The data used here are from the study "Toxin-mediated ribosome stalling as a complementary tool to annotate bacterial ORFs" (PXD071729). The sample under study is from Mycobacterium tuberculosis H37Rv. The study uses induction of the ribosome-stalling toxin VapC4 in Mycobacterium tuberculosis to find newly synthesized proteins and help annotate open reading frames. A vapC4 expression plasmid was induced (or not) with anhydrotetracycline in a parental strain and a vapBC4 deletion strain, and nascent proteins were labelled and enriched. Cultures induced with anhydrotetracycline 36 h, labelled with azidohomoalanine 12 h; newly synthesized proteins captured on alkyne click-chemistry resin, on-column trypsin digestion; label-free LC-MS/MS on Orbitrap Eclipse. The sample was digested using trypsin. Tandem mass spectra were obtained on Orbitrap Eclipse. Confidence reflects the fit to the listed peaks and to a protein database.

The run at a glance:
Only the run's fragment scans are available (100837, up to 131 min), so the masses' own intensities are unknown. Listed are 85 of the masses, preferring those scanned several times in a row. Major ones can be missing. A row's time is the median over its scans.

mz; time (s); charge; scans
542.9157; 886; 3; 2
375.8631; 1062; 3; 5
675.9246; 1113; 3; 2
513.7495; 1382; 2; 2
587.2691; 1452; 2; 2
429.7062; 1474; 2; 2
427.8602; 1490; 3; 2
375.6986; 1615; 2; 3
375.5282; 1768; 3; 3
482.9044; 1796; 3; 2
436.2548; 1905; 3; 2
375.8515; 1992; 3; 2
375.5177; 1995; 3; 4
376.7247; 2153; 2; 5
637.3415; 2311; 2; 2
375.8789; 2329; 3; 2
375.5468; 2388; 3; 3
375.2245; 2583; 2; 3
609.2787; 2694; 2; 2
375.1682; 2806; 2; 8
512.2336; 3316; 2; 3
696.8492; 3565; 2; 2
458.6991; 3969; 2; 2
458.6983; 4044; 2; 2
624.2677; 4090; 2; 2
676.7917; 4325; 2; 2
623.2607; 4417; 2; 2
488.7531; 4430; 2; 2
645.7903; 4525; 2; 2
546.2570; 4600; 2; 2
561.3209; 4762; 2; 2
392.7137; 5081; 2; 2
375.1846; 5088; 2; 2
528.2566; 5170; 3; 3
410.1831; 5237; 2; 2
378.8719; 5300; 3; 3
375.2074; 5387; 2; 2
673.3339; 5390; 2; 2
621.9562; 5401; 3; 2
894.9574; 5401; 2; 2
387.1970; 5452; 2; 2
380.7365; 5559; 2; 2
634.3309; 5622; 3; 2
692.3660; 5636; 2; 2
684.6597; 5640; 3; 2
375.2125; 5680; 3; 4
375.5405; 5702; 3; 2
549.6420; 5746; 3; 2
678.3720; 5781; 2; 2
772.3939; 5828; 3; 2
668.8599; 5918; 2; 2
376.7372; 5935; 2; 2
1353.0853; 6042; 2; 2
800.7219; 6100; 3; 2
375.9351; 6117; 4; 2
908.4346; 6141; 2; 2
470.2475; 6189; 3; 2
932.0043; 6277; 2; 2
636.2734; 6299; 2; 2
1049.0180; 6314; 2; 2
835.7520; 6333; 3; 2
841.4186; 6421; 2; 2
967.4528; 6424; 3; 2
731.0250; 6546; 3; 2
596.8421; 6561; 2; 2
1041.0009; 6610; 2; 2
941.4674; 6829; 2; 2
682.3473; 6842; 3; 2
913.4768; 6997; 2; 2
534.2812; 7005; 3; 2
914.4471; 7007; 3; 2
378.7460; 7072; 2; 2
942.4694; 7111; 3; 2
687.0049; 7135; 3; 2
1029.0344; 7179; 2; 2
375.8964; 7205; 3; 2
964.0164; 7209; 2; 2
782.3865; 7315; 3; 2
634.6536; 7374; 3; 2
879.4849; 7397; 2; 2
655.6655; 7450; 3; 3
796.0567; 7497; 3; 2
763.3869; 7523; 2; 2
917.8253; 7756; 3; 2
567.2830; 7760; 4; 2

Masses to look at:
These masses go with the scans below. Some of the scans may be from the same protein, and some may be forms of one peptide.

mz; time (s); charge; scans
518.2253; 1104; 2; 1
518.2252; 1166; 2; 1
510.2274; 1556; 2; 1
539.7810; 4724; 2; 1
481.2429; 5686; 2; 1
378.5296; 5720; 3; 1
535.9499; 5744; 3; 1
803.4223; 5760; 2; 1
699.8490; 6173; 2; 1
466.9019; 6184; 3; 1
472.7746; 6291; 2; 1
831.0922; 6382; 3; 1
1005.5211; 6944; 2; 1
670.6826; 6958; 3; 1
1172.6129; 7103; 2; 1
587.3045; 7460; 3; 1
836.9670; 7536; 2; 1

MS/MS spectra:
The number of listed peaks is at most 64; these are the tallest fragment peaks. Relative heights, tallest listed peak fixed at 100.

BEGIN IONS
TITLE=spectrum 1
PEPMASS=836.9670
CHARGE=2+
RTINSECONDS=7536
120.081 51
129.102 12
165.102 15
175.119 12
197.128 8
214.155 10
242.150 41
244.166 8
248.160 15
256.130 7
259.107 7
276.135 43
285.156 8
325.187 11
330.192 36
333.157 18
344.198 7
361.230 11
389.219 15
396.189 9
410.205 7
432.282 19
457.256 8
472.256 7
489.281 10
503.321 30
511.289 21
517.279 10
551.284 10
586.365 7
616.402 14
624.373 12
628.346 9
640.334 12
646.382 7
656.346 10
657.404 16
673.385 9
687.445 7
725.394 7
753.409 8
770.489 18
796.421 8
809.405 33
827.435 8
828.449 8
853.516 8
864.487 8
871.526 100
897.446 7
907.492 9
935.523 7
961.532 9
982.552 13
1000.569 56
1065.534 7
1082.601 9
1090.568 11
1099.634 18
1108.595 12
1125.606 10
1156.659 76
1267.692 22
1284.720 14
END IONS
Peak labels: {"y2": 248.160, "y4": 432.282, "y5": 503.321, "y6": 616.402, "y7": 687.445, "y9": 871.526, "y10": 1000.569, "y11": 1099.634, "y12": 1156.659, "y13": 1284.720, "b3": 242.150, "b4": 389.219, "b5": 517.279, "y1-18": 129.102, "y9-18": 853.516, "y10-18": 982.552, "y11-17": 1082.601, "y13-17": 1267.692, "b7-17": 656.346, "a3": 214.155, "a5": 489.281, "parent-17^2": 828.449, "int(PSA)": 256.130, "int(FQ)": 276.135, "int(QGV)": 285.156, "int(FQG)": 333.157, "int(PSAIAA)": 511.289, "imm. F": 120.081}
Leading candidate: AGIFQGVEPSAIAALTK - 0.99
Protein: CRP-like cAMP-activated global transcriptional regulator (crp, P9WMH3)

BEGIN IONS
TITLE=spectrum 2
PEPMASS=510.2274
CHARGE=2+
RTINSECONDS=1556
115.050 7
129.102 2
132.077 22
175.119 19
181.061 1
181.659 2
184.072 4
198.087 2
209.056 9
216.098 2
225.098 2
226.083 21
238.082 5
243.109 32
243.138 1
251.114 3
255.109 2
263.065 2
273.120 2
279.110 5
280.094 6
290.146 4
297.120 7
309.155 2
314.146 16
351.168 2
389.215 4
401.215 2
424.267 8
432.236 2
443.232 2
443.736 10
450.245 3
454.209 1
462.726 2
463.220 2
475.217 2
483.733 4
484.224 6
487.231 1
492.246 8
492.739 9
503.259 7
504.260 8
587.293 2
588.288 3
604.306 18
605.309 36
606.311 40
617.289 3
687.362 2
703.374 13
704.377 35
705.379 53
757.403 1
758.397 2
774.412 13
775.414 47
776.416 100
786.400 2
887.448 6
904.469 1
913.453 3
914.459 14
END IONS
Peak labels: {"y1": 175.119, "y3": 401.215}
Leading candidate: EQEMTPER - 0.75
Protein: Antitoxin VapB41 (vapB41, P9WJ21), if the peptide is right
Probable co-eluting peptide: NQAVTNVDR/2 at m/z 508.76, with b2 243.109, y2 290.146, b3 314.146, y3 389.215, y4 503.259, y5 604.306, y6 703.374, y7 774.412

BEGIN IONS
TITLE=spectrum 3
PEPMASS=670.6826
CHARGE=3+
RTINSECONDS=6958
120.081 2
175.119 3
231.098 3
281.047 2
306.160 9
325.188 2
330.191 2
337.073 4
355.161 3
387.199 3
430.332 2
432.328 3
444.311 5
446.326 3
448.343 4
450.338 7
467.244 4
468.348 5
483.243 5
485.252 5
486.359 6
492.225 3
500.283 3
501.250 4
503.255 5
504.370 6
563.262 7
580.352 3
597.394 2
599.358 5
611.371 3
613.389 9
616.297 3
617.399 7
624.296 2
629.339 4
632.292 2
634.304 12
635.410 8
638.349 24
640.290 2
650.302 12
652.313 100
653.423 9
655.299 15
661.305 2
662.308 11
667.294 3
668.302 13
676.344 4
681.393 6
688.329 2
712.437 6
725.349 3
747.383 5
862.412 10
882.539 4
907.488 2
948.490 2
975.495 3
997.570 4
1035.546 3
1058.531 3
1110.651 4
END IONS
Peak labels: {"y1": 175.119, "y2": 306.160, "y4": 492.225, "y5": 563.262, "y6": 676.344, "y7": 747.383, "y8": 862.412, "y9": 975.495, "b6": 580.352, "b7": 681.393, "b9": 907.488, "b10": 1035.546}
Leading candidate: LPQVAATPEQIDALAADMR - 0.90
Protein: 4-hydroxy-tetrahydrodipicolinate synthase (dapA, P9WP25)
Probable co-eluting peptide: TELDGLIVLPDR/2 at m/z 670.88, with b2 231.098, y3 387.199, y4 500.283, y6 712.437, y8 882.539, y9 997.570, y10 1110.651

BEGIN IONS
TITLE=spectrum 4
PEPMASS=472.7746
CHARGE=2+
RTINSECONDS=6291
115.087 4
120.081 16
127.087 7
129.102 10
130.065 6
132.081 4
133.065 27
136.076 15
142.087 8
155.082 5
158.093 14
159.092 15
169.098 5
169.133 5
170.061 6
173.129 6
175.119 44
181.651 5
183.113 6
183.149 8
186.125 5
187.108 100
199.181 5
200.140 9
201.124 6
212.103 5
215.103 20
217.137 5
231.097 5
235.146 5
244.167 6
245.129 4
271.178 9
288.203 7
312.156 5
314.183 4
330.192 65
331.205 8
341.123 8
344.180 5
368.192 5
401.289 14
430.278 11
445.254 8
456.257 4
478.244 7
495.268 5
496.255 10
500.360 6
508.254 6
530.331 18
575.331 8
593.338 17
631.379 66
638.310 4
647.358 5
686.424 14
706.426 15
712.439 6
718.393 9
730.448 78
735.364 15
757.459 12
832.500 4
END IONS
Peak labels: {"y1": 175.119, "y2": 288.203, "y3": 401.289, "y4": 530.331, "y5": 631.379, "y6": 730.448, "b2": 215.103, "y1-17": 158.093, "y2-17": 271.178, "y6-18": 712.439, "a2": 187.108, "int(VT-28)": 173.129, "int(VT-18)": 183.113, "int(VT)": 201.124, "int(TE)": 231.097, "int(TEL)": 344.180}
Leading candidate: DVVTELLR - 0.99
Protein: Antitoxin VapB41 (vapB41, P9WJ21)

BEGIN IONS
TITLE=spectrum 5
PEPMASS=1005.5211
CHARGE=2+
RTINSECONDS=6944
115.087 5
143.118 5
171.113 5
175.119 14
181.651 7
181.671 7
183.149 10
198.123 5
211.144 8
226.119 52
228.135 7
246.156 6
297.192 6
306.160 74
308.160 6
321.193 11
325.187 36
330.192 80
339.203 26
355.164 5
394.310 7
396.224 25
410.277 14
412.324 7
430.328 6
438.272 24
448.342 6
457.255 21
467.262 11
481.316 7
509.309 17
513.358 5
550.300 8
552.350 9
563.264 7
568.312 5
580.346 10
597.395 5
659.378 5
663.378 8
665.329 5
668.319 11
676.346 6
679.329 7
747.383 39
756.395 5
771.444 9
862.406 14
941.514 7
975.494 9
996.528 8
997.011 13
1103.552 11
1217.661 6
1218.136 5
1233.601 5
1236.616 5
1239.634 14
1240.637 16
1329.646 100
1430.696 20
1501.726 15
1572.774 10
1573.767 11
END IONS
The same neutral mass as scan 3, at another charge and at about the same time. Recurring here: scan 3's b6, y1, y2, y5, y6, y7, y8 and y9.
Peak labels: {"y1": 175.119, "y2": 306.160, "y5": 563.264, "y6": 676.346, "y7": 747.383, "y8": 862.406, "y9": 975.494, "y10": 1103.552, "y12": 1329.646, "y12^2": 665.329, "y13": 1430.696, "y14": 1501.726, "y15": 1572.774, "b2": 211.144, "b3": 339.203, "b4": 438.272, "b5": 509.309, "b6": 580.346, "b3-18": 321.193, "b7-18": 663.378, "a2": 183.149, "a4": 410.277, "a5": 481.316, "a6": 552.350, "parent-17^2": 997.011, "int(VA-28)": 143.118, "int(VA)": 171.113, "int(PQ-28)": 198.123, "int(PQ)": 226.119, "int(QV)": 228.135, "int(PQV)": 325.187, "int(PEQ)": 355.164, "int(PQVA)": 396.224, "int(PQVAA)": 467.262, "int(PQVAAT)": 568.312, "y15 M+1": 1573.767}
Leading candidate: LPQVAATPEQIDALAADMR - 0.99
Protein: 4-hydroxy-tetrahydrodipicolinate synthase (dapA, P9WP25)

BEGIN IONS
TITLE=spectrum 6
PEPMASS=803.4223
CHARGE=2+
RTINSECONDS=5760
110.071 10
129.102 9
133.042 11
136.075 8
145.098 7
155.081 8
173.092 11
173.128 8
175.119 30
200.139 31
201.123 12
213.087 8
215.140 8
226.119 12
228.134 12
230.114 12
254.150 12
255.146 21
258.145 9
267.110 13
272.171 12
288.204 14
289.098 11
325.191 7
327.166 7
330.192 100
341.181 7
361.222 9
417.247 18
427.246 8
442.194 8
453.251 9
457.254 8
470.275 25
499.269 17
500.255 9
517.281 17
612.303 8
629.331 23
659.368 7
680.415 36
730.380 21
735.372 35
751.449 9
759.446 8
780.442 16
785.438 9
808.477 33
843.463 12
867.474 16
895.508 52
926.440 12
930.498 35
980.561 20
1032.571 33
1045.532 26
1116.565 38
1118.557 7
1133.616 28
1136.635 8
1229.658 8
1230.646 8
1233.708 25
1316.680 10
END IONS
Peak labels: {"y1": 175.119, "y2": 272.171, "y4": 470.275, "y6": 680.415, "y7": 751.449, "y8": 808.477, "y9": 895.508, "y10": 1032.571, "y11": 1133.616, "b3": 258.145, "b10": 926.440, "y2-17": 255.146, "y4-17": 453.251, "y11-17": 1116.565, "b4-18": 327.166, "b12-18": 1118.557, "b14-18": 1316.680, "int(GAP)": 226.119, "imm. H": 110.071}
Leading candidate: SGLSQTHSGAPIPTPR - 0.99
Protein: Antitoxin VapB41 (vapB41, P9WJ21)
Probable co-eluting peptide: AGC(cam)SLADSITPDELR/2 at m/z 802.88, with y2 288.204, b3 289.098, y3 417.247, y5 629.331, y6 730.380, y7 843.463, y8 930.498

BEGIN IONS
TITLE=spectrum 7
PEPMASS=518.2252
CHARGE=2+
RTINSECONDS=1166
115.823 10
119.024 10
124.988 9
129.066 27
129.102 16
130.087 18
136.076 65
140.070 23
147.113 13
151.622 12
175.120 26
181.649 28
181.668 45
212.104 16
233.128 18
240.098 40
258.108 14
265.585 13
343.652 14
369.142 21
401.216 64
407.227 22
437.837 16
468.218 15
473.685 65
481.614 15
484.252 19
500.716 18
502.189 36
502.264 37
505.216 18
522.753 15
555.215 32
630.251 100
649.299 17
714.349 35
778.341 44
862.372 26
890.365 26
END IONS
Peak labels: {"y1": 175.120, "y3": 401.216, "y4": 502.264, "y5": 649.299, "y6": 778.341, "b2": 258.108, "y4-18": 484.252, "b2-18": 240.098, "b3-18": 369.142}
Leading candidate: EQEM(ox)TPER - 0.99
Protein: Antitoxin VapB41 (vapB41, P9WJ21)

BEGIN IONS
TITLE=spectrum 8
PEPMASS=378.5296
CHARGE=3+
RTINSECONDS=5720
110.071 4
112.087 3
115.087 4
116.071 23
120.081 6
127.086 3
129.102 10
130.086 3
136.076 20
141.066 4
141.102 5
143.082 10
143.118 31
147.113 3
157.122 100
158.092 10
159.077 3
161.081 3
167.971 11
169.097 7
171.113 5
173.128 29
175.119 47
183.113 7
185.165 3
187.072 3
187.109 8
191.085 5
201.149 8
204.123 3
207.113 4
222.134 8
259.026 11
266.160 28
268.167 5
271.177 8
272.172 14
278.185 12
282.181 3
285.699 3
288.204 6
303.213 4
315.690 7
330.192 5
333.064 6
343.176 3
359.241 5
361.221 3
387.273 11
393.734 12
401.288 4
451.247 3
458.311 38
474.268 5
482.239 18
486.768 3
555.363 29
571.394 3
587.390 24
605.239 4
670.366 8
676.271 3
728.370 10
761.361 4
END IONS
Peak labels: {"y1": 175.119, "y2": 288.204, "y3": 359.241, "y4": 474.268, "y5^2": 315.690, "y8^2": 482.239, "b2": 171.113, "y1-17": 158.092, "y2-17": 271.177, "y6-17": 728.370, "a2": 143.118, "int(RDA)": 343.176, "imm. R-17": 112.087}
Leading candidate: AVSMDRDALR - 0.99
Protein: CRP-like cAMP-activated global transcriptional regulator (crp, P9WMH3)

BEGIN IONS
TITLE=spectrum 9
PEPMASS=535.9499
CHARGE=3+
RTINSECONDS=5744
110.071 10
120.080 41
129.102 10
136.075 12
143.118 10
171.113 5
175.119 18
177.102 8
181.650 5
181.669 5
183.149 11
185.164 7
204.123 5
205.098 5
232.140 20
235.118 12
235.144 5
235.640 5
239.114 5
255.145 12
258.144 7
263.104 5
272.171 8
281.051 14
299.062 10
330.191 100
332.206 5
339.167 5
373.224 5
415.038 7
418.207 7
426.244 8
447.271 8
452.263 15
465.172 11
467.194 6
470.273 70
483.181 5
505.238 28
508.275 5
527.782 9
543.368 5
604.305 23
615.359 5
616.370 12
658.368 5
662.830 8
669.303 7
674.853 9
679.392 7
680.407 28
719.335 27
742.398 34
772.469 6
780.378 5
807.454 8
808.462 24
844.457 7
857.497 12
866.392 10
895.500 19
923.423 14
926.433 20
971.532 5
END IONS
The same neutral mass as scan 6, in a different charge state and at about the same time. The peaks in common include scan 6's b3, b10, y1, y2, y4, y6, y8 and y9.
Peak labels: {"y1": 175.119, "y2": 272.171, "y3": 373.224, "y4": 470.273, "y4^2": 235.640, "y6": 680.407, "y8": 808.462, "y9": 895.500, "y13^2": 674.853, "b3": 258.144, "b10": 926.433, "y2-17": 255.145, "y4-18": 452.263, "y10-17^2": 508.275, "imm. H": 110.071}
Leading candidate: SGLSQTHSGAPIPTPR - 0.99
Protein: Antitoxin VapB41 (vapB41, P9WJ21)

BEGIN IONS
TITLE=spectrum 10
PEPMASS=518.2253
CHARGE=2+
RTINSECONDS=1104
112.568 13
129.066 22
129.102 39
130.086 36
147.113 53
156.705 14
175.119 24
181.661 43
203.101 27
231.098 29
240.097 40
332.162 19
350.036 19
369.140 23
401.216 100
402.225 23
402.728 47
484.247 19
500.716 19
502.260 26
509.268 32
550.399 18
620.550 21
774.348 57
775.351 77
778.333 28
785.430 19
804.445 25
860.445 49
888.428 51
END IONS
The same precursor as scan 7. Shared peaks include that scan's y1, y3, y4 and y6.
Peak labels: {"y1": 175.119, "y3": 401.216, "y4": 502.260, "y6": 778.333, "y4-18": 484.247, "b2-18": 240.097, "b3-18": 369.140}
Leading candidate: EQEM(ox)TPER - 0.98
Protein: Antitoxin VapB41 (vapB41, P9WJ21)

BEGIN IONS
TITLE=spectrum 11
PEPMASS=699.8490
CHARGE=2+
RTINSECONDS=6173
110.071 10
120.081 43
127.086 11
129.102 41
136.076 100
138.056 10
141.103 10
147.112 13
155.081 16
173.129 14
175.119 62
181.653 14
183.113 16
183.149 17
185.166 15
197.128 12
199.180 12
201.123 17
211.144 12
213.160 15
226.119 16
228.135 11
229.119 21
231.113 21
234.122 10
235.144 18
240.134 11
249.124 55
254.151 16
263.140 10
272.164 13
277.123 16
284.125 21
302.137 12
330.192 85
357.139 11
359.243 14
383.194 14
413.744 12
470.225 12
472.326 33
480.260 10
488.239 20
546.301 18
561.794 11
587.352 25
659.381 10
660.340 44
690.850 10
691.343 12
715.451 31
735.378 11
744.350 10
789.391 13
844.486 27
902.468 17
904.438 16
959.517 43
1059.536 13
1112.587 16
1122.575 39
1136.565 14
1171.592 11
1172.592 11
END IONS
Peak labels: {"y1": 175.119, "y3": 359.243, "y4": 472.326, "y5": 587.352, "y6": 715.451, "y7": 844.486, "y8": 959.517, "y8^2": 480.260, "y9": 1122.575, "y9^2": 561.794, "b2": 277.123, "y7-18^2": 413.744, "a2": 249.124, "parent-18^2": 690.850, "parent-17^2": 691.343, "int(DI-28)": 201.123, "int(DI)": 229.119, "imm. F": 120.081, "imm. Y": 136.076}
Leading candidate: EFYDEKDIALR - 0.99
Protein: Ferredoxin reductase (Rv0688, P95034)

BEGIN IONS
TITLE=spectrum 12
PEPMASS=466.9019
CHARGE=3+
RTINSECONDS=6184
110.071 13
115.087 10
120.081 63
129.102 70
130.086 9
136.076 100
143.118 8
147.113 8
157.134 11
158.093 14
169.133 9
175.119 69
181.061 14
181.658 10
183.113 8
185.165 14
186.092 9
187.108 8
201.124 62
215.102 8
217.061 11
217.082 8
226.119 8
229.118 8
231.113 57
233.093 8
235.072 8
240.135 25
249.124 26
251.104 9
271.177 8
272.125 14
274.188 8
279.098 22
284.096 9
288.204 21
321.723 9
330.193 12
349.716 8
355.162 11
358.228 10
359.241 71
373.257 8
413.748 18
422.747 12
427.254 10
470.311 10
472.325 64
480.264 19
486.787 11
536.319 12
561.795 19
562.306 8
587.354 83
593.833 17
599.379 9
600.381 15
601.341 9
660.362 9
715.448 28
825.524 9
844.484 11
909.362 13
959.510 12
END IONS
The same neutral mass as scan 11, in a different charge state and at about the same time. Shared peaks include that scan's y3, y4, y5, y6, y7, y8, y8^2 and y9^2.
Peak labels: {"y1": 175.119, "y2": 288.204, "y3": 359.241, "y4": 472.325, "y5": 587.354, "y6": 715.448, "y6^2": 358.228, "y7": 844.484, "y7^2": 422.747, "y8": 959.510, "y8^2": 480.264, "y9^2": 561.795, "y1-17": 158.093, "y2-17": 271.177, "y6-17^2": 349.716, "y7-18^2": 413.748, "b7-18": 909.362, "a2": 249.124, "int(DI-28)": 201.124, "int(DI)": 229.118, "int(YD-28)": 251.104, "int(YD)": 279.098, "imm. F": 120.081, "imm. Y": 136.076}
Leading candidate: EFYDEKDIALR - 0.99
Protein: Ferredoxin reductase (Rv0688, P95034)

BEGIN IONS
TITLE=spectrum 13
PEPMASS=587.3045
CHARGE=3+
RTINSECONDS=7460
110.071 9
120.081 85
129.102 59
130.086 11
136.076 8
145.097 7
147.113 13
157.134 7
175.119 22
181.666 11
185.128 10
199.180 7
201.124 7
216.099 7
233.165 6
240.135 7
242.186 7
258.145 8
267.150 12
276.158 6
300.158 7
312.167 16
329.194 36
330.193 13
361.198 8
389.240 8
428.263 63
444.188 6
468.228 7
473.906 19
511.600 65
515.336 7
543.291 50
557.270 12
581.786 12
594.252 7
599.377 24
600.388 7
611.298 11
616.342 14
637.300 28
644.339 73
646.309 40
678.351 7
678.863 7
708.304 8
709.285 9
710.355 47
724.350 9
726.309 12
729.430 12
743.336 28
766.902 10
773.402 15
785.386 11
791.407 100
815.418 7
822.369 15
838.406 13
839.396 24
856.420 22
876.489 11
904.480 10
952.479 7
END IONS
Peak labels: {"y1": 175.119, "y3": 329.194, "y4": 428.263, "y5": 543.291, "y6": 644.339, "y7": 791.407, "b2": 216.099, "b4": 444.188, "b5": 557.270, "b7": 743.336, "b8": 856.420, "y3-17": 312.167, "y7-18": 773.402, "b7-17": 726.309, "b8-18": 838.406, "b8-17": 839.396, "b9-17": 952.479, "int(LA-28)": 157.134, "int(LA)": 185.128, "int(LAD)": 300.158, "imm. F": 120.081}
Leading candidate: TNNNLADLIFTDVPGR - 0.99
Protein: CRP-like cAMP-activated global transcriptional regulator (crp, P9WMH3)

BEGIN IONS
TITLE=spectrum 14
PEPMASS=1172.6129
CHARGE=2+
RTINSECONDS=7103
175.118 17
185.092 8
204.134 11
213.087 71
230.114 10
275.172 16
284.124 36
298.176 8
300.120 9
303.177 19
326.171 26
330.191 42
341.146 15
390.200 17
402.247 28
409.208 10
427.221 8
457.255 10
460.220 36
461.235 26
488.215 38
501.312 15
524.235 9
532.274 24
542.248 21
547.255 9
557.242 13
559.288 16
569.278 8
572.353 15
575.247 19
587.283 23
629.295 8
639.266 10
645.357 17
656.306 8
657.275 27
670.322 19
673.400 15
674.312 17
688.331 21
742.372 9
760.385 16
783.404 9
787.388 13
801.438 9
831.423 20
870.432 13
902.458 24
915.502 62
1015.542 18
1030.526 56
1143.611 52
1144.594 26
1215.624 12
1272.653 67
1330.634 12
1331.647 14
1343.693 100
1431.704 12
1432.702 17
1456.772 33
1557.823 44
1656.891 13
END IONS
Peak labels: {"y1": 175.118, "y2": 303.177, "y3": 402.247, "y4": 501.312, "y5": 572.353, "y6": 673.400, "y8": 915.502, "y9": 1030.526, "y10": 1143.611, "y11": 1272.653, "y12": 1343.693, "y13": 1456.772, "y14": 1557.823, "y15": 1656.891, "b3": 298.176, "b7": 688.331, "b7-18": 670.322, "b9-18": 870.432, "int(SP)": 185.092, "int(PD)": 213.087, "int(QT)": 230.114, "int(PDA)": 284.124, "int(SPD)": 300.120, "int(PDAG)": 341.146, "int(PDAGF)": 488.215, "int(PDAGFV)": 587.283}
Leading candidate: ISPDAGFVTLAEIDNQTAVVQR - 0.99
Protein: Uncharacterized protein (Rv2342, P95238)

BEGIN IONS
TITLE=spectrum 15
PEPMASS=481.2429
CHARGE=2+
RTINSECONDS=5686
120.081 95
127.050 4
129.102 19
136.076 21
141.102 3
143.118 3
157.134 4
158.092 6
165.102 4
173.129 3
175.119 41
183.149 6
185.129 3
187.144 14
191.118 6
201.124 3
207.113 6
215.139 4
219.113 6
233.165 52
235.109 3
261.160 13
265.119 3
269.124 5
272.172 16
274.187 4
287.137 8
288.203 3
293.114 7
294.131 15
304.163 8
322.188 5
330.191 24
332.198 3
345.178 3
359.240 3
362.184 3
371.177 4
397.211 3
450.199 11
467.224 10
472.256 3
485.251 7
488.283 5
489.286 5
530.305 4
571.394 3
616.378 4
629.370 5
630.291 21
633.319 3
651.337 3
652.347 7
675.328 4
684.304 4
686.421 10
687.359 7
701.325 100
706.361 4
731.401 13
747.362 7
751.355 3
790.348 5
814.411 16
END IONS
Peak labels: {"y1": 175.119, "y2": 304.163, "y3": 467.224, "y4": 630.291, "y5": 701.325, "y6": 814.411, "b2": 261.160, "b3": 332.198, "y1-17": 158.092, "y2-17": 287.137, "y3-17": 450.199, "y5-17": 684.304, "a2": 233.165, "int(LA-28)": 157.134, "int(LA)": 185.129, "int(AY-28)": 207.113, "int(AY)": 235.109, "int(YE-28)": 265.119, "int(YE)": 293.114, "imm. F": 120.081, "imm. Y": 136.076}
Leading candidate: FLAYYER - 0.99
Protein: Ferredoxin reductase (Rv0688, P95034)

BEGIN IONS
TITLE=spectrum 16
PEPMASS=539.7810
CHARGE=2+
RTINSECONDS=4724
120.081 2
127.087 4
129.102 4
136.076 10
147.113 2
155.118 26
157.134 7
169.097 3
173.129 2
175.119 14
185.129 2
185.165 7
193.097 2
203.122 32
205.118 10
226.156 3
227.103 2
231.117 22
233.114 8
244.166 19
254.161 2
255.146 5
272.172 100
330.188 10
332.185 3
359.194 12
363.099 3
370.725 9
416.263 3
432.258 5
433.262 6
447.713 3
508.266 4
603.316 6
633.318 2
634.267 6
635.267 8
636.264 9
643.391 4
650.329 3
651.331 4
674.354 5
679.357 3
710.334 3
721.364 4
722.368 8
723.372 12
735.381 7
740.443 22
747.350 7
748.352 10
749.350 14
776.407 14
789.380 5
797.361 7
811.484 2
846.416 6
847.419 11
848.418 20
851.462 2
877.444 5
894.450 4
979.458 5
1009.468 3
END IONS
Peak labels: {"y1": 175.119, "y4": 416.263, "y7": 735.381, "y7-18^2": 359.194, "b2-18": 227.103, "imm. F": 120.081}
Leading candidate: (ac)-TTVGFDVAAR - 0.90
Protein: 4-hydroxy-tetrahydrodipicolinate synthase (dapA, P9WP25)
Probable co-eluting peptide: AGYDAPFPDK/2 at m/z 540.75, with y1 147.113, y5 603.316, y6 674.354, y7 789.380, y9 1009.468

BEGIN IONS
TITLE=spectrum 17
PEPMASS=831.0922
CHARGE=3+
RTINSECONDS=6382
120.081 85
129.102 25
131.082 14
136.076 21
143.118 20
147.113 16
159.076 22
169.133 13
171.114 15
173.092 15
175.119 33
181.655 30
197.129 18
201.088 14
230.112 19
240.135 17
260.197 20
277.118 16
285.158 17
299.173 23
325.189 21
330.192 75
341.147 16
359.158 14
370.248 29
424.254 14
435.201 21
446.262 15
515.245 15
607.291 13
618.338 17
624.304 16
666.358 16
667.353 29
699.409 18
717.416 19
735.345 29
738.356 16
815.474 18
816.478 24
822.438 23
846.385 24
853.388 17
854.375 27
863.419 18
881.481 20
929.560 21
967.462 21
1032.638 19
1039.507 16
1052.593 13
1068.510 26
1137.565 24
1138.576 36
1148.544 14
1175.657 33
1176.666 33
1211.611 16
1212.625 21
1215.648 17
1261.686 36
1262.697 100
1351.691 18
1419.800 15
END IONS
Peak labels: {"y1": 147.113, "y4": 435.201, "y6": 607.291, "y8": 735.345, "y9": 863.419, "y18^2": 822.438, "b6": 515.245, "y1-18": 129.102, "y9-17": 846.385, "imm. Y": 136.076}
Leading candidate: AGDTAVIYGVGGLGINAVQGATAAGC(cam)K - 0.90
Protein: Putative alcohol dehydrogenase D (adhD, P9WQB9)

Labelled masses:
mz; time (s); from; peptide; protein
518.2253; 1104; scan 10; EQEM(ox)TPER; vapB41
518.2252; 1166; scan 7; EQEM(ox)TPER; vapB41
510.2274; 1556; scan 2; EQEMTPER (uncertain); vapB41, if the peptide is right
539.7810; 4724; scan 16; (ac)-TTVGFDVAAR; dapA
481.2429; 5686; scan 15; FLAYYER; Ferredoxin reductase (P95034)
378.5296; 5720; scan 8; AVSMDRDALR; crp
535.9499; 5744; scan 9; SGLSQTHSGAPIPTPR; vapB41
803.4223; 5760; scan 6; SGLSQTHSGAPIPTPR; vapB41
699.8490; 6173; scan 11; EFYDEKDIALR; Ferredoxin reductase (P95034)
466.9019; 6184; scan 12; EFYDEKDIALR; Ferredoxin reductase (P95034)
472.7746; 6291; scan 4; DVVTELLR; vapB41
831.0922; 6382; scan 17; AGDTAVIYGVGGLGINAVQGATAAGC(cam)K; adhD
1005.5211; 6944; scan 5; LPQVAATPEQIDALAADMR; dapA
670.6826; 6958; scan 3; LPQVAATPEQIDALAADMR; dapA
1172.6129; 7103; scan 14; ISPDAGFVTLAEIDNQTAVVQR; Uncharacterized protein (P95238)
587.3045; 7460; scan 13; TNNNLADLIFTDVPGR; crp
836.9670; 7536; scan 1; AGIFQGVEPSAIAALTK; crp

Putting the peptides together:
- Scans 1, 8 and 13: 3 peptides of CRP-like cAMP-activated global transcriptional regulator (crp, P9WMH3). These scans cover residues 8-24, 101-110 and 134-149 of its 224 residues.
- Scans 3, 5 and 16: 2 peptides of 4-hydroxy-tetrahydrodipicolinate synthase (dapA, P9WP25). These scans cover residues 2-11 and 276-294 of its 300 residues.
- Scans 4, 6, 7, 9 and 10: 3 peptides of Antitoxin VapB41 (vapB41, P9WJ21). These scans cover residues 28-51 and 67-74 of its 95 residues. Scan 2 may belong here too.
- Scans 11, 12 and 15: 2 peptides of Ferredoxin reductase (Rv0688, P95034). These scans cover residues 77-87 and 362-368 of its 406 residues.